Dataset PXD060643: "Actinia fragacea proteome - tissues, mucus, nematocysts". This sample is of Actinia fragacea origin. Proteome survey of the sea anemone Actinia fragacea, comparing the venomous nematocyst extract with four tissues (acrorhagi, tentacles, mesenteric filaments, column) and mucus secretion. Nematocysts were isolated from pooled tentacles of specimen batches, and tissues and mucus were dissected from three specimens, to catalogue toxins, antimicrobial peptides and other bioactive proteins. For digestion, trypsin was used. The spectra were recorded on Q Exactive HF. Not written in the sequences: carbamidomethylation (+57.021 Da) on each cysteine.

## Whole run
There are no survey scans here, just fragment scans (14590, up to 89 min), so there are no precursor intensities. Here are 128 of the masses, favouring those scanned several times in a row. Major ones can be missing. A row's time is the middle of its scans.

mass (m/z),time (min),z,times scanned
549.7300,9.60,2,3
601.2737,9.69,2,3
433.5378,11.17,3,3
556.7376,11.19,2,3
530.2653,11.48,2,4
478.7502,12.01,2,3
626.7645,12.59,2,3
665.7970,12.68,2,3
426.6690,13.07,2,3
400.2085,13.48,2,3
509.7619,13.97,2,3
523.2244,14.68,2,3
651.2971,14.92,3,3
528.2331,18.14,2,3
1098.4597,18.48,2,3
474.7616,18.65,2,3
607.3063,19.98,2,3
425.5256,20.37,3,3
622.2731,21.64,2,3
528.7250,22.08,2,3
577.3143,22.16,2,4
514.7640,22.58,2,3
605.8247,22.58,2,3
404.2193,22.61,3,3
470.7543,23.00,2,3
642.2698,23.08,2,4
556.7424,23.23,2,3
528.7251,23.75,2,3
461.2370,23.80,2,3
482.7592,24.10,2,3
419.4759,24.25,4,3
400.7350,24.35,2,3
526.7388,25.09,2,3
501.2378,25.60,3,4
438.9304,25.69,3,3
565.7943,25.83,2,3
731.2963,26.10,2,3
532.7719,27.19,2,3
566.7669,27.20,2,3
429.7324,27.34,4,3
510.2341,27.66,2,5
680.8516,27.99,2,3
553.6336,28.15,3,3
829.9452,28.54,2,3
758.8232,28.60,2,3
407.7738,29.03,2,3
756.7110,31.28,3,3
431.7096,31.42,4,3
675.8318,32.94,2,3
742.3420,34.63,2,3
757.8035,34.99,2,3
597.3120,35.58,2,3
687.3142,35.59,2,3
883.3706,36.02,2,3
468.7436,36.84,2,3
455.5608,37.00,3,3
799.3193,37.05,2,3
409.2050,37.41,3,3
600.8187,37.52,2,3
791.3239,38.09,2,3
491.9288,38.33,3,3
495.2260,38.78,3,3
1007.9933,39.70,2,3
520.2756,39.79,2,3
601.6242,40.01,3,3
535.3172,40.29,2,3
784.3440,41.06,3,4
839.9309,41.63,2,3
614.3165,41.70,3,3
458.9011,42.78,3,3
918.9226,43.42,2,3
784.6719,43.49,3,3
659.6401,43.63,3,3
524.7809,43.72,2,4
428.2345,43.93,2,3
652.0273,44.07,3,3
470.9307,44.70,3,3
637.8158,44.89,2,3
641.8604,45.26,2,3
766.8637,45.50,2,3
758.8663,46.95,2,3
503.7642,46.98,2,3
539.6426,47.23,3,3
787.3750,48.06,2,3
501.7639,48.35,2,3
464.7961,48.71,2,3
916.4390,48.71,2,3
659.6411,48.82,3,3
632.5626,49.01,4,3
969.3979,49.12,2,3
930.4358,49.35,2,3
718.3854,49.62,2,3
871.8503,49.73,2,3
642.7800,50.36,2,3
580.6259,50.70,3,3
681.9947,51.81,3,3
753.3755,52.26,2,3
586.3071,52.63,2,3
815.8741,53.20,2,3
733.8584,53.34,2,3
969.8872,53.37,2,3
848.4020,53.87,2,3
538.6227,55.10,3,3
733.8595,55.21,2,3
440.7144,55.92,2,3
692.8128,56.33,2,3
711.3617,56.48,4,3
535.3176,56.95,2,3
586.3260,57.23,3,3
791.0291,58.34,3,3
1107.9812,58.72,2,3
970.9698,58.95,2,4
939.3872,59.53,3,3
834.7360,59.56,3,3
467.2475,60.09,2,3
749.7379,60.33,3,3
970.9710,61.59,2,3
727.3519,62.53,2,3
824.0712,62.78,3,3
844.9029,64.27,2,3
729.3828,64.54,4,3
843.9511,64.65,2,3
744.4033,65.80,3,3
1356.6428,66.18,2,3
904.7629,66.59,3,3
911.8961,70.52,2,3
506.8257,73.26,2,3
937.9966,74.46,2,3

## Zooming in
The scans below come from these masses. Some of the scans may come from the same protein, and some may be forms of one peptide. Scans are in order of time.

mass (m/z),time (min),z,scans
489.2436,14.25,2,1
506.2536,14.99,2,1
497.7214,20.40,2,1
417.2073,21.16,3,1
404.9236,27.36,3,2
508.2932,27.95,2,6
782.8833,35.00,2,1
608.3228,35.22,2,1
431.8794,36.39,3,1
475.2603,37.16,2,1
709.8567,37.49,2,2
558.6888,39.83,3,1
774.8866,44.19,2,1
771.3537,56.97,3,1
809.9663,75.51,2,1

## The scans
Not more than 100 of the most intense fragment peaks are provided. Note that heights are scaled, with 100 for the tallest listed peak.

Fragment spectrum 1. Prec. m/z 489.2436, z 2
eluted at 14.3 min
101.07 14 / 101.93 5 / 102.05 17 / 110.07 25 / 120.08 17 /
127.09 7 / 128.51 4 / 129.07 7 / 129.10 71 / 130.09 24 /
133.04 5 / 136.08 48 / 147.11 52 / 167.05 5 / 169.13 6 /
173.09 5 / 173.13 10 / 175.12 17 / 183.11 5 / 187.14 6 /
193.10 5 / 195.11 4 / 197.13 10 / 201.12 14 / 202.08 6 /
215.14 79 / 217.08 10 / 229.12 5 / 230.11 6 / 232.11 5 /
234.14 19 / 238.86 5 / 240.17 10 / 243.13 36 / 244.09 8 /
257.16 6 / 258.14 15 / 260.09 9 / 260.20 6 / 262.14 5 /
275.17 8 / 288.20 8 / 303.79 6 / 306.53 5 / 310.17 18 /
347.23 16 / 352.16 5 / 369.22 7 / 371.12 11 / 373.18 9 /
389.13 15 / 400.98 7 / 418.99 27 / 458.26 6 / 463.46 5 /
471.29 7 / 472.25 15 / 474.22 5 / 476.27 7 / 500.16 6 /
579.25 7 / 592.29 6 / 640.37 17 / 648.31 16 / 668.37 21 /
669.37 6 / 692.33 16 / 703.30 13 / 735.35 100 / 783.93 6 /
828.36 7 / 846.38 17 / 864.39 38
Matches:
1. IESGDELSK 0.99
Assignments: {"y1+": 147.11, "y2+": 234.14, "y3+": 347.23, "y4+": 476.27, "y6+": 648.31, "y7+": 735.35, "y8+": 864.39, "b2+": 243.13, "y1-H2O+": 129.10, "y1-NH3+": 130.09, "y4-H2O+": 458.26, "y8-H2O+": 846.38, "a2+": 215.14, "int(SGD)": 260.09, "int(ESGD)": 389.13, "imm(E)": 102.05}

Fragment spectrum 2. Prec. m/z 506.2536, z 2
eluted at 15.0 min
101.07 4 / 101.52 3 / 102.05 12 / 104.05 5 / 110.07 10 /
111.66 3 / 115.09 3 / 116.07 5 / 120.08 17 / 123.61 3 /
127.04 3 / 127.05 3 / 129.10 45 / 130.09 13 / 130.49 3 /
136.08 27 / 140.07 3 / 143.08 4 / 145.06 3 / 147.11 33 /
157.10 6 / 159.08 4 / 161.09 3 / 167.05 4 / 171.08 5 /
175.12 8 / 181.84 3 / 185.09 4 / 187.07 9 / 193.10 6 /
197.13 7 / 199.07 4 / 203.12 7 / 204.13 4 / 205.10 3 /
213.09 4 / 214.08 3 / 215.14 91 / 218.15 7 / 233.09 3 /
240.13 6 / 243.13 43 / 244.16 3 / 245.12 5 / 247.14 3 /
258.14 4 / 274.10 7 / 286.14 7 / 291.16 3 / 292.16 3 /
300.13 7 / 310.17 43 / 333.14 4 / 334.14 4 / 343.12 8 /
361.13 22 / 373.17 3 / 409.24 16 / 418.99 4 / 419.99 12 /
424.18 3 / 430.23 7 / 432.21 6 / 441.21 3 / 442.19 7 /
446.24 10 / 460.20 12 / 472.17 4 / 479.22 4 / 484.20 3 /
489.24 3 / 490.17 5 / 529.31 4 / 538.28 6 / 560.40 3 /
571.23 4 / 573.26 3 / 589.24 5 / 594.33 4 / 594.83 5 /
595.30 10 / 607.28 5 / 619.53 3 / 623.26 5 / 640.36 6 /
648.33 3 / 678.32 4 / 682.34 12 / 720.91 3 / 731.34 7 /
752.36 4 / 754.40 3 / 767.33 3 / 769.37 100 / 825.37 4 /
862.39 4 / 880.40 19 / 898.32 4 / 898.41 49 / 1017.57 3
Matches:
1. IESSGEVYK 0.99
Assignments: {"y1+": 147.11, "y2+": 310.17, "y3+": 409.24, "y4+": 538.28, "y5+": 595.30, "y6+": 682.34, "y7+": 769.37, "y8+": 898.41, "b2+": 243.13, "y1-H2O+": 129.10, "y1-NH3+": 130.09, "y2-H2O+": 292.16, "y8-H2O+": 880.40, "a2+": 215.14, "int(SG-H2O)": 127.05, "int(SG)": 145.06, "int(GE-CO)": 159.08, "int(GE)": 187.07, "int(SGE)": 274.10, "int(GEV)": 286.14, "int(ESSG)": 361.13, "int(SGEV)": 373.17, "imm(E)": 102.05, "imm(Y)": 136.08}

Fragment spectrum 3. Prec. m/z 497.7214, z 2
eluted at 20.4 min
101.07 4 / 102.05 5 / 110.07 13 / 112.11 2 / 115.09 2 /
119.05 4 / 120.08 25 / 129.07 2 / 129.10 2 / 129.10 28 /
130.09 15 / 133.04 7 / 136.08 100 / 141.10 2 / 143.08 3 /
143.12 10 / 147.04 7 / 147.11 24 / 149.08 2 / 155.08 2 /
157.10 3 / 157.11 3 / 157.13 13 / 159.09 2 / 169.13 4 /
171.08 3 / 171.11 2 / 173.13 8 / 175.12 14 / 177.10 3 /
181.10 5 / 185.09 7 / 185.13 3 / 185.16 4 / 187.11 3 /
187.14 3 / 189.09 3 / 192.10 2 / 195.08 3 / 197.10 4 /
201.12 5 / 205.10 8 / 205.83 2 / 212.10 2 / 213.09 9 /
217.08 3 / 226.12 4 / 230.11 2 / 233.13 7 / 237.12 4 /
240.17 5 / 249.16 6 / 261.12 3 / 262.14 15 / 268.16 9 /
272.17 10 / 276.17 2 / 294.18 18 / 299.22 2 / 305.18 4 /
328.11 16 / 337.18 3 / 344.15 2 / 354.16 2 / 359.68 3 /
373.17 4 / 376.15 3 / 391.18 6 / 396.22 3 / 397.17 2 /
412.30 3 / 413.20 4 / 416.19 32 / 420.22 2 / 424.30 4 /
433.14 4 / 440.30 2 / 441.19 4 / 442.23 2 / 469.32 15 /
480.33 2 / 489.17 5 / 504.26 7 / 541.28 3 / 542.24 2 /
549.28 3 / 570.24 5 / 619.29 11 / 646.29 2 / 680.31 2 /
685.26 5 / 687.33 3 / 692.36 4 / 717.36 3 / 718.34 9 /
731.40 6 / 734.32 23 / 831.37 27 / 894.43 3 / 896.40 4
Matches:
1. YPDDIEDK 0.99
Assignments: {"y1+": 147.11, "y2+": 262.14, "y3+": 391.18, "y4+": 504.26, "y5+": 619.29, "y6+": 734.32, "y7+": 831.37, "y7++": 416.19, "b2+": 261.12, "b3+": 376.15, "y1-H2O+": 129.10, "y1-NH3+": 130.09, "y3-H2O+": 373.17, "a2+": 233.13, "int(PDD)": 328.11, "int(DDI)": 344.15, "int(PDDI)": 441.19, "int(PDDIE)": 570.24, "int(PDDIED)": 685.26, "imm(E)": 102.05, "imm(Y)": 136.08}

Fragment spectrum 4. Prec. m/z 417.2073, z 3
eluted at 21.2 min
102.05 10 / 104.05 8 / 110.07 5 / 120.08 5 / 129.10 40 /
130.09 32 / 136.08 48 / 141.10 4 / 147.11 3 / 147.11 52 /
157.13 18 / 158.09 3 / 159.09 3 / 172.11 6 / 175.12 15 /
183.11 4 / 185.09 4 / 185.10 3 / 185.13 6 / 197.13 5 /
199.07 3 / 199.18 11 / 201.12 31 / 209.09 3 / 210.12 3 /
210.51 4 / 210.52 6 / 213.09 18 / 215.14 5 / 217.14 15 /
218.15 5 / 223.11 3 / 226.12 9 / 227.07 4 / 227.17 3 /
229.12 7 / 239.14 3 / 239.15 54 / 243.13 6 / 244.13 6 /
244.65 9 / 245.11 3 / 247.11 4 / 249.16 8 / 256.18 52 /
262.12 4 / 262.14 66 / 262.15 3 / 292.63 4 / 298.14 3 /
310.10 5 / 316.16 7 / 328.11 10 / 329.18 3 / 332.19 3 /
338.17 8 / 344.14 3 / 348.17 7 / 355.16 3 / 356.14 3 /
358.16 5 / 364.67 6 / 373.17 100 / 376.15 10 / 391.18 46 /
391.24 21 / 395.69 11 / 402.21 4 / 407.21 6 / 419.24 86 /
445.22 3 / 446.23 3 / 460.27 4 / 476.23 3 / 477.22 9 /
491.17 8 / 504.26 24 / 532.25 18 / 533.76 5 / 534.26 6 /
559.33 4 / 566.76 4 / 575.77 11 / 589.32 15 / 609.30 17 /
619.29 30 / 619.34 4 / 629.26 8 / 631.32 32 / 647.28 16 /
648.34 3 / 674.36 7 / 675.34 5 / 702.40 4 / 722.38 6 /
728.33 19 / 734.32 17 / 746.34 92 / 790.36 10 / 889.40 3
Relative to scan 3, this peptide measures about 255.17 Da heavier. Recurring here: scan 3's y1+, y2+, y3+, y4+, y5+ and y6+. Shifted by that mass: scan 3's b3+ to 631.32 (b5+ here).
Matches:
1. VRYPDDIEDK 0.99
Assignments: {"y1+": 147.11, "y2+": 262.14, "y3+": 391.18, "y4+": 504.26, "y5+": 619.29, "y6+": 734.32, "y9++": 575.77, "b2+": 256.18, "b3+": 419.24, "b3++": 210.12, "b5+": 631.32, "b5++": 316.16, "b6+": 746.34, "y1-H2O+": 129.10, "y1-NH3+": 130.09, "y2-H2O+": 244.13, "y2-NH3+": 245.11, "y3-H2O+": 373.17, "y9-H2O++": 566.76, "b2-NH3+": 239.15, "b2-NH3++": 120.08, "b3-NH3+": 402.21, "b6-H2O+": 728.33, "b6-H2O++": 364.67, "a3+": 391.24, "int(PD-CO)": 185.09, "int(DI-CO)": 201.12, "int(PD)": 213.09, "int(IE-CO)": 215.14, "int(DI)": 229.12, "int(IE)": 243.13, "int(PDD)": 328.11, "int(DDI)": 344.14, "int(DIE)": 358.16, "int(YPD)": 376.15, "int(YPDD)": 491.17, "int(RYPD)": 532.25, "imm(E)": 102.05, "imm(Y)": 136.08}

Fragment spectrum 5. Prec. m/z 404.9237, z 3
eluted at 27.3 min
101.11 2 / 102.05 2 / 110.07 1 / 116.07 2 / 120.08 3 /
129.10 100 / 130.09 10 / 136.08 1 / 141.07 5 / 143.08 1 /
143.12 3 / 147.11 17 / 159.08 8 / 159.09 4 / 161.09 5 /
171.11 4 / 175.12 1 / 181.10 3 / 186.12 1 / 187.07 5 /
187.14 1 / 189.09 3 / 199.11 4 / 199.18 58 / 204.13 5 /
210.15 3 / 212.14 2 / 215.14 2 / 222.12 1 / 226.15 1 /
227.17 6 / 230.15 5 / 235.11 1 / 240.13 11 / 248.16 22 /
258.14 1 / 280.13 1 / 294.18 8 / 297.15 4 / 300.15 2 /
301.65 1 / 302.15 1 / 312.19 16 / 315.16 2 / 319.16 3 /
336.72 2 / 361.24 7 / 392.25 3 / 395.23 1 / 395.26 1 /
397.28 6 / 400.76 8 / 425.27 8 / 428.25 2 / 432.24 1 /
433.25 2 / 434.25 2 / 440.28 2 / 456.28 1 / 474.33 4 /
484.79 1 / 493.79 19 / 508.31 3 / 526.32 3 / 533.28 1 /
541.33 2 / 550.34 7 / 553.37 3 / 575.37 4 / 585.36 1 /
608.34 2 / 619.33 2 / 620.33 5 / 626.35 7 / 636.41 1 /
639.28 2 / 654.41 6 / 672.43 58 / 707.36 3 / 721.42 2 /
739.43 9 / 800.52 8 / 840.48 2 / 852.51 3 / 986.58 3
Matches:
1. LIGEKPTLITK 0.99
Assignments: {"y1+": 147.11, "y2+": 248.16, "y3+": 361.24, "y4+": 474.33, "y5+": 575.37, "y6+": 672.43, "y6++": 336.72, "y7+": 800.52, "y7++": 400.76, "y9+": 986.58, "y9++": 493.79, "y10++": 550.34, "b2+": 227.17, "b5+": 541.33, "b7+": 739.43, "b8+": 852.51, "y1-H2O+": 129.10, "y1-NH3+": 130.09, "y2-H2O+": 230.15, "y2-NH3++": 116.07, "y6-H2O+": 654.41, "y7-NH3++": 392.25, "y8-H2O++": 456.28, "y9-H2O++": 484.79, "b4-H2O+": 395.23, "b7-H2O+": 721.42, "a2+": 199.18, "int(IG-CO)": 143.12, "int(GE-CO)": 159.08, "int(IG)": 171.11, "int(PT-H2O)": 181.10, "int(GE)": 187.07, "int(TL-CO)": 187.14, "int(PT)": 199.11, "int(TL)": 215.14, "int(KP)": 226.15, "int(EK-H2O)": 240.13, "int(EK)": 258.14, "int(PTL-H2O)": 294.18, "int(GEK-H2O)": 297.15, "int(IGE)": 300.15, "int(PTL)": 312.19, "int(GEK)": 315.16, "int(PTLI)": 425.27, "int(IGEK)": 428.25, "int(KPTL)": 440.28, "int(PTLIT)": 526.32, "imm(K)": 101.11, "imm(E)": 102.05}

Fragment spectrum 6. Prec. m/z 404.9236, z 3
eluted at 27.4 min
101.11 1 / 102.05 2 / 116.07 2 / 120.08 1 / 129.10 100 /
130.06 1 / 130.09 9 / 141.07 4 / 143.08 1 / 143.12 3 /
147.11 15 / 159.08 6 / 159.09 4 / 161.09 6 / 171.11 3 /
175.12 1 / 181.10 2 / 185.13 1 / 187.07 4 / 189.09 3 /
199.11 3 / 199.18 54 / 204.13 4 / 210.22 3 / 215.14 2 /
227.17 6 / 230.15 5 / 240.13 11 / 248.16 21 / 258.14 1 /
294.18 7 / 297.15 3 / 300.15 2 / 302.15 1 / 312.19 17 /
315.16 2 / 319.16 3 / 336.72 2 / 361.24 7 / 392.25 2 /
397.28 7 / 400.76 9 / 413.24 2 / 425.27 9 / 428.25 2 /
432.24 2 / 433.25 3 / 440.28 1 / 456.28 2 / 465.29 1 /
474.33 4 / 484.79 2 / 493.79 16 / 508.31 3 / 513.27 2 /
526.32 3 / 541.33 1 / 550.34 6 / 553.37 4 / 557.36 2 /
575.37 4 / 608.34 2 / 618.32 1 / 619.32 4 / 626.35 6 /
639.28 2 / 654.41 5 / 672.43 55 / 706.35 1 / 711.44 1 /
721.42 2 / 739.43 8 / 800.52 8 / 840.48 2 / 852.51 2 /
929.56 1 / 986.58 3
Same precursor as scan 5 and at about the same time. Shared peaks include scan 5's y5+, y6+, y6++, y7+, y7++, y9+, y9++ and y10++.
Matches:
1. LIGEKPTLITK 0.99
Assignments: {"y1+": 147.11, "y2+": 248.16, "y3+": 361.24, "y4+": 474.33, "y5+": 575.37, "y6+": 672.43, "y6++": 336.72, "y7+": 800.52, "y7++": 400.76, "y8+": 929.56, "y8++": 465.29, "y9+": 986.58, "y9++": 493.79, "y10++": 550.34, "b2+": 227.17, "b4+": 413.24, "b5+": 541.33, "b7+": 739.43, "b8+": 852.51, "y1-H2O+": 129.10, "y1-NH3+": 130.09, "y2-H2O+": 230.15, "y2-NH3++": 116.07, "y5-H2O+": 557.36, "y6-H2O+": 654.41, "y7-NH3++": 392.25, "y8-H2O++": 456.28, "y9-H2O++": 484.79, "b7-H2O+": 721.42, "a2+": 199.18, "a7+": 711.44, "int(IG-CO)": 143.12, "int(GE-CO)": 159.08, "int(IG)": 171.11, "int(PT-H2O)": 181.10, "int(GE)": 187.07, "int(PT)": 199.11, "int(TL)": 215.14, "int(EK-H2O)": 240.13, "int(EK)": 258.14, "int(PTL-H2O)": 294.18, "int(GEK-H2O)": 297.15, "int(IGE)": 300.15, "int(PTL)": 312.19, "int(GEK)": 315.16, "int(PTLI)": 425.27, "int(IGEK)": 428.25, "int(KPTL)": 440.28, "int(PTLIT)": 526.32, "imm(K)": 101.11, "imm(E)": 102.05}

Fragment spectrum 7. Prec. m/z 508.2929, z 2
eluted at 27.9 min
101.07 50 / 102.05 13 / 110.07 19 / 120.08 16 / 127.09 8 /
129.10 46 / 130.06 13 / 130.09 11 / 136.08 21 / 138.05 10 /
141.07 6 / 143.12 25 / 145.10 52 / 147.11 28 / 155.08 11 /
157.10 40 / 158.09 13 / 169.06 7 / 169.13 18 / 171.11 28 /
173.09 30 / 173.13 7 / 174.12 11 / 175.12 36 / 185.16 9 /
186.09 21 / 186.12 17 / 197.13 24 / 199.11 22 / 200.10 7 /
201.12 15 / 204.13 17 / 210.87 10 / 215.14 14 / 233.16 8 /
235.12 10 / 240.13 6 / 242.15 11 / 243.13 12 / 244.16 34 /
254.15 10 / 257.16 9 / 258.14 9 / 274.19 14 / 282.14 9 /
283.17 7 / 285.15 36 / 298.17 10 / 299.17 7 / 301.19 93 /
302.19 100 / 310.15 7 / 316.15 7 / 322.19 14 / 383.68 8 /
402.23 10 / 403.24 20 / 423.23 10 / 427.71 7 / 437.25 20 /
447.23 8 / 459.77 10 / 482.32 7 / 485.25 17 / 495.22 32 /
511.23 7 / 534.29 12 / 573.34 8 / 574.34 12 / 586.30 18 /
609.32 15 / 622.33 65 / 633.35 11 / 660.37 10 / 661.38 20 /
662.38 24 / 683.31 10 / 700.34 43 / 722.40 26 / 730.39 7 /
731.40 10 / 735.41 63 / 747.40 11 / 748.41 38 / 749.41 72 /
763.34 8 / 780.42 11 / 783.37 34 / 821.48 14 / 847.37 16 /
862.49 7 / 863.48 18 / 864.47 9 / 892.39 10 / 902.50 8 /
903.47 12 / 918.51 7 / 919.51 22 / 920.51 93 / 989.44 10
Matches: unassigned

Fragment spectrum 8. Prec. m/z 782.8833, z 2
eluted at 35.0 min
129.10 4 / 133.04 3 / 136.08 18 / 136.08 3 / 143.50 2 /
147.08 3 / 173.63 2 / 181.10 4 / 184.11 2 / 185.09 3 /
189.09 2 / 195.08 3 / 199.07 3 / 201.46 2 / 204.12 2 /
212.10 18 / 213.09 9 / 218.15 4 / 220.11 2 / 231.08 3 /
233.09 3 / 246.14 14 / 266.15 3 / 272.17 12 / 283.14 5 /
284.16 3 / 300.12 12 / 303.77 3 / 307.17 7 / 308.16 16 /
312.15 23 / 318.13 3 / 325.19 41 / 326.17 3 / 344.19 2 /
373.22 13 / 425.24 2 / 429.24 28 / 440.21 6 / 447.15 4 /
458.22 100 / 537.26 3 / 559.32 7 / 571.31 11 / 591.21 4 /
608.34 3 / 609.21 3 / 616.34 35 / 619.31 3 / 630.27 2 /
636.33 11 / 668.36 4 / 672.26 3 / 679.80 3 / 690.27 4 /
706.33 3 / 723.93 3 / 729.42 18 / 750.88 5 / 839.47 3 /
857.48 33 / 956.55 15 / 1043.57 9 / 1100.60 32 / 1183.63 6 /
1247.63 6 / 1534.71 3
Matches:
1. DTTM[+15.9949]GSVQIGSVTPR 0.99
Assignments: {"y2+": 272.17, "y3+": 373.22, "y5+": 559.32, "y6+": 616.34, "y7+": 729.42, "y8+": 857.48, "y8++": 429.24, "y9+": 956.55, "y10+": 1043.57, "y11+": 1100.60, "y12+": 1247.63, "b3+": 318.13, "b6+": 609.21, "y8-H2O+": 839.47, "y12-CH4SO+": 1183.63, "b2-H2O+": 199.07, "b3-H2O+": 300.12, "b4-H2O+": 447.15, "b6-H2O+": 591.21, "b7-H2O+": 690.27, "a2+": 189.09, "parent-CH4SO++": 750.88}

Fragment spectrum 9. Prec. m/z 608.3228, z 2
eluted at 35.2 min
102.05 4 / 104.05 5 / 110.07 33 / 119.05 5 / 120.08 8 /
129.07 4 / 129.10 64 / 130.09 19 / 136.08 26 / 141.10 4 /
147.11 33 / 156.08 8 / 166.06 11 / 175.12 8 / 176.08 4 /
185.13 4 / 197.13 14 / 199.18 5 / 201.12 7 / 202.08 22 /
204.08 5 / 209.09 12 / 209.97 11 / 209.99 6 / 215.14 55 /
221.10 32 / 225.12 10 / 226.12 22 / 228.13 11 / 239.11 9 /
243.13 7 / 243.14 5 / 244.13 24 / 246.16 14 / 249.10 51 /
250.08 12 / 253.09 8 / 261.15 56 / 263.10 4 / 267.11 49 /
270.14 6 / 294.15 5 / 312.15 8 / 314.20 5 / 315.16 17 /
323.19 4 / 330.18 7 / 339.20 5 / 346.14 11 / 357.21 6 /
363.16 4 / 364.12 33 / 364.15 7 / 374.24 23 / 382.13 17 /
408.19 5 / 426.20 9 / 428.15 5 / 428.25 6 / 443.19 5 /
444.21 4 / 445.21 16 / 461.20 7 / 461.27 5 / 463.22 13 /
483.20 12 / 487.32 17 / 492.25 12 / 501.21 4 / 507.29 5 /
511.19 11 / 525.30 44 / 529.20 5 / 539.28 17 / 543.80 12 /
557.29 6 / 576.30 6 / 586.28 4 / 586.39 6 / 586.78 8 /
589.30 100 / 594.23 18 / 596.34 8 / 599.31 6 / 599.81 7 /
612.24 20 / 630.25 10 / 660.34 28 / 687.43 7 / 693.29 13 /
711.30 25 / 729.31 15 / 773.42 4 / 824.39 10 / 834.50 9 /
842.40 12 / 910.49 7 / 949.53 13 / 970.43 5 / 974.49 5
Matches: unidentified

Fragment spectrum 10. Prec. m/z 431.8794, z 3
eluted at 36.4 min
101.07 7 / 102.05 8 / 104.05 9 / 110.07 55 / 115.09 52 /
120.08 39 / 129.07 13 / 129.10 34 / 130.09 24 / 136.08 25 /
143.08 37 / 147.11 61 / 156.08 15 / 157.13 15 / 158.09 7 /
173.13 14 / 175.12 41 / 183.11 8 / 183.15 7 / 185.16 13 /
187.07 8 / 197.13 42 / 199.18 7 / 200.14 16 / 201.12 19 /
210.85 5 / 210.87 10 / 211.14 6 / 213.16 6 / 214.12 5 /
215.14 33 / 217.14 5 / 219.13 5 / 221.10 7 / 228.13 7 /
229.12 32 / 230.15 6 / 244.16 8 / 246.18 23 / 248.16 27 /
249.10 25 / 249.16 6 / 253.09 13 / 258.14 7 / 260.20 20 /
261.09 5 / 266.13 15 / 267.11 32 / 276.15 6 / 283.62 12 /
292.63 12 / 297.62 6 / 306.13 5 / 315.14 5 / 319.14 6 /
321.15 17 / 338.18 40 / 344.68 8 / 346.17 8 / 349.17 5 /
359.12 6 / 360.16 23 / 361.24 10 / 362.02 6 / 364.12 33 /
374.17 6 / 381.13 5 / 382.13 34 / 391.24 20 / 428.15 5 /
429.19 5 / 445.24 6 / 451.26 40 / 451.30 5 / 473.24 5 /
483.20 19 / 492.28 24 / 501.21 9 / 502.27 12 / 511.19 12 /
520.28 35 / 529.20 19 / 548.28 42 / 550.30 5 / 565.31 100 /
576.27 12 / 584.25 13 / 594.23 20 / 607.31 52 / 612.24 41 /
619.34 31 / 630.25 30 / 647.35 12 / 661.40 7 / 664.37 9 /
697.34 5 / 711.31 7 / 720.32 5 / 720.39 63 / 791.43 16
Matches:
1. EHDFTVNLYR 0.99
Assignments: {"y1+": 175.12, "y2+": 338.18, "y3+": 451.26, "y4+": 565.31, "y5+": 664.37, "b2+": 267.11, "b3+": 382.13, "b4+": 529.20, "b5+": 630.25, "y1-NH3+": 158.09, "y2-NH3+": 321.15, "y4-NH3+": 548.28, "y5-NH3+": 647.35, "b2-H2O+": 249.10, "b3-H2O+": 364.12, "b4-H2O+": 511.19, "b5-H2O+": 612.24, "b6-H2O+": 711.31, "a1+": 102.05, "a4+": 501.21, "imm(H)": 110.07, "imm(F)": 120.08, "imm(Y)": 136.08}

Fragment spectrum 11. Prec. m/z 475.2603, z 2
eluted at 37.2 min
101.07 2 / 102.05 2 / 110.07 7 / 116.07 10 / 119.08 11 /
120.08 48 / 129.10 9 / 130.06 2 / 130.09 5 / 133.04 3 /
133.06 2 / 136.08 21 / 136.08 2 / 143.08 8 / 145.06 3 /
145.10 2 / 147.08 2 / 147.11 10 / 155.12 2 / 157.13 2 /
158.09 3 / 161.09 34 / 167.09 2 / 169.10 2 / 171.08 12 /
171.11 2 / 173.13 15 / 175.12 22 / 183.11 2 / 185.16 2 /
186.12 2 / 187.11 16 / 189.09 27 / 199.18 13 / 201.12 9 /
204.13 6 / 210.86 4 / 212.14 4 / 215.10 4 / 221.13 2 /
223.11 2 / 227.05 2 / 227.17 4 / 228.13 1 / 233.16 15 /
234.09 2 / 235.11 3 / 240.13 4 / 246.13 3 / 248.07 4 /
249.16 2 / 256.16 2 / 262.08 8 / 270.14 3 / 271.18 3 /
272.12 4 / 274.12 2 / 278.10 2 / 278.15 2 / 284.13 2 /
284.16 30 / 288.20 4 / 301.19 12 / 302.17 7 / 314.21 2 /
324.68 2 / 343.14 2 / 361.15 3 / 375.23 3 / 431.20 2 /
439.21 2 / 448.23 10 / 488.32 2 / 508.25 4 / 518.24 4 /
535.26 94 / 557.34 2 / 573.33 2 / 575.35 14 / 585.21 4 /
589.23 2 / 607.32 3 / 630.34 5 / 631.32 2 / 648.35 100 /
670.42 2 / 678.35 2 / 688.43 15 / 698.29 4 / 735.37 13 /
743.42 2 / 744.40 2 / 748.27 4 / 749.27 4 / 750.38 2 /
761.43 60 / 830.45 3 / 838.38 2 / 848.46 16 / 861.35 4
Matches:
1. TSLLSCIR 0.99
Assignments: {"y1+": 175.12, "y2+": 288.20, "y3+": 448.23, "y4+": 535.26, "y5+": 648.35, "y5++": 324.68, "y6+": 761.43, "y7+": 848.46, "b2+": 189.09, "b3+": 302.17, "y1-NH3+": 158.09, "y2-NH3+": 271.18, "y3-NH3+": 431.20, "y4-NH3+": 518.24, "y5-H2O+": 630.34, "y5-NH3+": 631.32, "y6-H2O+": 743.42, "y6-NH3+": 744.40, "y7-H2O+": 830.45, "b2-H2O+": 171.08, "b3-H2O+": 284.16, "a2+": 161.09, "int(SL-CO)": 173.13, "int(SL-H2O)": 183.11, "int(LL-CO)": 199.18, "int(SL)": 201.12, "int(LL)": 227.17, "int(CI-CO)": 246.13, "int(SC)": 248.07, "int(CI)": 274.12, "int(SLL)": 314.21, "int(LSC-H2O)": 343.14, "int(LSC)": 361.15, "imm(C(cam))": 133.04}

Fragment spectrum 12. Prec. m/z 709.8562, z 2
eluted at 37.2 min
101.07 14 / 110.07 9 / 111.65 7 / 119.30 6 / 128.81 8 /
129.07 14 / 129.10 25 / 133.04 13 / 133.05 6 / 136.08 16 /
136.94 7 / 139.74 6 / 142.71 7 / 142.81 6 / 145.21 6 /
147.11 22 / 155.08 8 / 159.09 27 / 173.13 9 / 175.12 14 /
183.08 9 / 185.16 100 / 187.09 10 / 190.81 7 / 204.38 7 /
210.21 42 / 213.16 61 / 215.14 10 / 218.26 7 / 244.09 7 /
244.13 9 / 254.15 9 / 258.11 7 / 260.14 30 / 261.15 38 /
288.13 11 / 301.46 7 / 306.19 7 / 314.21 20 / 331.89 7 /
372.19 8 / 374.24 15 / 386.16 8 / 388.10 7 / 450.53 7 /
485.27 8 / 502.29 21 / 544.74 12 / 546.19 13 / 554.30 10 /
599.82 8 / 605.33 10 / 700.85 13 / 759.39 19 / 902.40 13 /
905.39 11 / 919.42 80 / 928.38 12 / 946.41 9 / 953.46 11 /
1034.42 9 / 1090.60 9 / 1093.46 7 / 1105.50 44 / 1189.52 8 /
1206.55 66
Matches:
1. VLTWCQEQINK 0.99
Assignments: {"y1+": 147.11, "y2+": 261.15, "y3+": 374.24, "y4+": 502.29, "y6+": 759.39, "y7+": 919.42, "y8+": 1105.50, "y9+": 1206.55, "b2+": 213.16, "b3+": 314.21, "y1-H2O+": 129.10, "y2-NH3+": 244.13, "y4-NH3+": 485.27, "y7-NH3+": 902.40, "y8-NH3++": 544.74, "y9-NH3+": 1189.52, "a2+": 185.16, "parent-H2O++": 700.85, "int(LT)": 215.14, "int(QE)": 258.11, "int(TW-CO)": 260.14, "int(TW)": 288.13, "int(QEQ)": 386.16, "int(CQEQ)": 546.19, "imm(Q)": 101.07, "imm(C(cam))": 133.04, "imm(W)": 159.09}

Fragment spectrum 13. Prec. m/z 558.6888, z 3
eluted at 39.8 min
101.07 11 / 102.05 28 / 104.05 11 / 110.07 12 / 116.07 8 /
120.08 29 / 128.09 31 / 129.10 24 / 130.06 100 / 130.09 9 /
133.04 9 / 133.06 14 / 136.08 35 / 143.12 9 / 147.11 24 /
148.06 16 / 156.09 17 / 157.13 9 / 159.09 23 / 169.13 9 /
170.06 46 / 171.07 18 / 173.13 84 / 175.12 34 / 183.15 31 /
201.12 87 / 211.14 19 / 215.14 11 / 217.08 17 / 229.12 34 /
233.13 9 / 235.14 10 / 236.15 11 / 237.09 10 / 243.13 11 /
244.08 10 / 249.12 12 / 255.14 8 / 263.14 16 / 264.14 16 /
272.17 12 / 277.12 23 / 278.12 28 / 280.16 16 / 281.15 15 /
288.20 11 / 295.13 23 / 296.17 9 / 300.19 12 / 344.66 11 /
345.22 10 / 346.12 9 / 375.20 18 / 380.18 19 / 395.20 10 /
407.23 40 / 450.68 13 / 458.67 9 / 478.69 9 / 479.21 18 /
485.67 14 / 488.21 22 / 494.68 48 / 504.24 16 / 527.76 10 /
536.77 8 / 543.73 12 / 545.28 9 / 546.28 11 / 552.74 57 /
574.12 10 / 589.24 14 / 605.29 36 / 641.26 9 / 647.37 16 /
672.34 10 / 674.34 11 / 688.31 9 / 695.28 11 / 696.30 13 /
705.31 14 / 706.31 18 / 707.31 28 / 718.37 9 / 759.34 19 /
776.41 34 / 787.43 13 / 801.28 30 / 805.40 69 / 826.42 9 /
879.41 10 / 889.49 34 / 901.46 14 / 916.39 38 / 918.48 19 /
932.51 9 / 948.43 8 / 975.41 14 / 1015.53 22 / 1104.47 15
Matches: no confident match

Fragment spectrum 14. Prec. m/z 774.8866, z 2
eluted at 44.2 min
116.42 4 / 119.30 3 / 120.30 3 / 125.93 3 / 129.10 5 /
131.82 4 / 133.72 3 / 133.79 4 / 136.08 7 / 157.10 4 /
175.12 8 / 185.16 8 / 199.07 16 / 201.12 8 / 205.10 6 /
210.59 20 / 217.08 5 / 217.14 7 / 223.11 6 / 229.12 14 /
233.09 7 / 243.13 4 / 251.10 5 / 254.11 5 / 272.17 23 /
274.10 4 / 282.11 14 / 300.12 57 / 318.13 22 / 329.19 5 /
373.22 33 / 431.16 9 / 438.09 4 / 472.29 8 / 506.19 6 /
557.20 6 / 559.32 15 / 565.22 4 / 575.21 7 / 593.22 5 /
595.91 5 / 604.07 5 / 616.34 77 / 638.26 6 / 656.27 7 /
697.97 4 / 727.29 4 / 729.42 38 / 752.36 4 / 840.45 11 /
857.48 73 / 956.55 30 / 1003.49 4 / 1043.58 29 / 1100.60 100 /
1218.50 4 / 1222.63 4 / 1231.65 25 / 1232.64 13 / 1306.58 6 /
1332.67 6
Relative to scan 8, the neutral mass is about 15.99 Da lighter. Recurring here: scan 8's y3+, y5+, y6+, y7+, y8+, y9+, y10+ and y11+. Moved by the same mass: scan 8's b6+ to 593.22, y12+ to 1231.65.
Matches:
1. DTTMGSVQIGSVTPR 0.99
Assignments: {"y1+": 175.12, "y2+": 272.17, "y3+": 373.22, "y4+": 472.29, "y5+": 559.32, "y6+": 616.34, "y7+": 729.42, "y8+": 857.48, "y9+": 956.55, "y10+": 1043.58, "y11+": 1100.60, "y12+": 1231.65, "b2+": 217.08, "b3+": 318.13, "b5+": 506.19, "b6+": 593.22, "y8-NH3+": 840.45, "b2-H2O+": 199.07, "b3-H2O+": 300.12, "b4-H2O+": 431.16, "b6-H2O+": 575.21, "a6+": 565.22, "int(VT)": 201.12, "int(TM-CO)": 205.10, "int(TM)": 233.09}

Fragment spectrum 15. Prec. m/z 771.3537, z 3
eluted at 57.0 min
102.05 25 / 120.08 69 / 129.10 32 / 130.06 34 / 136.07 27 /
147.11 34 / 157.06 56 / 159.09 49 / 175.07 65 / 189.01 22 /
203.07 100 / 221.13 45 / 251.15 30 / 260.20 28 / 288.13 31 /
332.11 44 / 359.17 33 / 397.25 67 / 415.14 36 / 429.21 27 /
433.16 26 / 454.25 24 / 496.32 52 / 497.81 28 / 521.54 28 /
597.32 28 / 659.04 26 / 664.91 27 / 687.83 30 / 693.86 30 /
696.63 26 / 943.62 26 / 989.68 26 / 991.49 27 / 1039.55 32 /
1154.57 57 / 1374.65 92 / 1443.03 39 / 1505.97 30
Matches:
1. SDETWATFGYDDSNQVVHLK 0.99
Assignments: {"y1+": 147.11, "y2+": 260.20, "y3+": 397.25, "y4+": 496.32, "y9+": 1039.55, "y10+": 1154.57, "y12+": 1374.65, "y12++": 687.83, "b2+": 203.07, "b3+": 332.11, "b4+": 433.16, "y1-H2O+": 129.10, "y8-NH3++": 454.25, "b4-H2O+": 415.14, "a2+": 175.07, "int(HL)": 251.15, "int(TW)": 288.13, "int(TWA)": 359.17, "int(SNQV)": 429.21, "imm(E)": 102.05, "imm(F)": 120.08, "imm(Y)": 136.07, "imm(W)": 159.09}

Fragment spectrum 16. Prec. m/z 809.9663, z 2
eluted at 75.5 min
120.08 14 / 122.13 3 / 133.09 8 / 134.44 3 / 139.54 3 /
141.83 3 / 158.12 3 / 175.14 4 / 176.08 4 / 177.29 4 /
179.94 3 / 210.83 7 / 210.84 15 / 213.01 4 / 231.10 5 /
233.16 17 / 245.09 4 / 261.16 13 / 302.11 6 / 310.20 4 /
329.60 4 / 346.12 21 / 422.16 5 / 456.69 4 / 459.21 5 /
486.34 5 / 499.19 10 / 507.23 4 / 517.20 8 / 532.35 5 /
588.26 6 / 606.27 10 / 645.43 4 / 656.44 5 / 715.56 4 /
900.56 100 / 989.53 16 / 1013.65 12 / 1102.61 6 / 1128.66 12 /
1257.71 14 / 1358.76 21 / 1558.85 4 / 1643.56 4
Matches:
1. FLTEDIPFGLVVIR 0.99
Assignments: {"y4+": 486.34, "y6+": 656.44, "y8+": 900.56, "y9+": 1013.65, "y10+": 1128.66, "y11+": 1257.71, "y12+": 1358.76, "b2+": 261.16, "b5+": 606.27, "b5-H2O+": 588.26, "a2+": 233.16, "int(TE)": 231.10, "int(TED)": 346.12, "int(LTED)": 459.21, "imm(F)": 120.08}

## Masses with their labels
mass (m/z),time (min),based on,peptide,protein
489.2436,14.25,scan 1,IESGDELSK,Coactosin-like protein (A0A6P8HC14)
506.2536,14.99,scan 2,IESSGEVYK,Prefoldin subunit 6-like (A0A6P8J478)
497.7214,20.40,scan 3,YPDDIEDK,Tauropine dehydrogenase-like (A0A6P8I762)
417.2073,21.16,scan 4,VRYPDDIEDK,Tauropine dehydrogenase-like (A0A6P8I762)
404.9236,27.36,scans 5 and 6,LIGEKPTLITK,a variant or close relative of Tauropine dehydrogenase-like (A0A6P8I762)
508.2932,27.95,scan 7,unlabelled,-
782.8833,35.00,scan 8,DTTM[+15.9949]GSVQIGSVTPR,Tauropine dehydrogenase-like (A0A6P8I762)
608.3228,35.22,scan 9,unlabelled,-
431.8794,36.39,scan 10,EHDFTVNLYR,a variant or close relative of Tauropine dehydrogenase-like (A0A6P8I762)
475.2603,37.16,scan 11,TSLLSCIR,Tauropine dehydrogenase-like (A0A6P8I762)
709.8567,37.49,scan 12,VLTWCQEQINK,Tauropine dehydrogenase-like (A0A6P8I762)
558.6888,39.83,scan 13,unlabelled,-
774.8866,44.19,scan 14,DTTMGSVQIGSVTPR,Tauropine dehydrogenase-like (A0A6P8I762)
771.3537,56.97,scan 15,SDETWATFGYDDSNQVVHLK,Coactosin-like protein (A0A6P8HC14)
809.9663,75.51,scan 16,FLTEDIPFGLVVIR,Tauropine dehydrogenase-like (A0A6P8I762)

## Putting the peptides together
- Scans 1 and 15: 2 peptides of Coactosin-like protein (LOC116289870, A0A6P8HC14, Actinia tenebrosa). These scans cover residues 21-40 and 64-72 of its 142 residues.
- Scans 3, 4, 5, 6, 8, 10, 11, 12, 14 and 16: 8 peptides of Tauropine dehydrogenase-like (LOC116298753, A0A6P8I762, Actinia tenebrosa) or of its close relatives.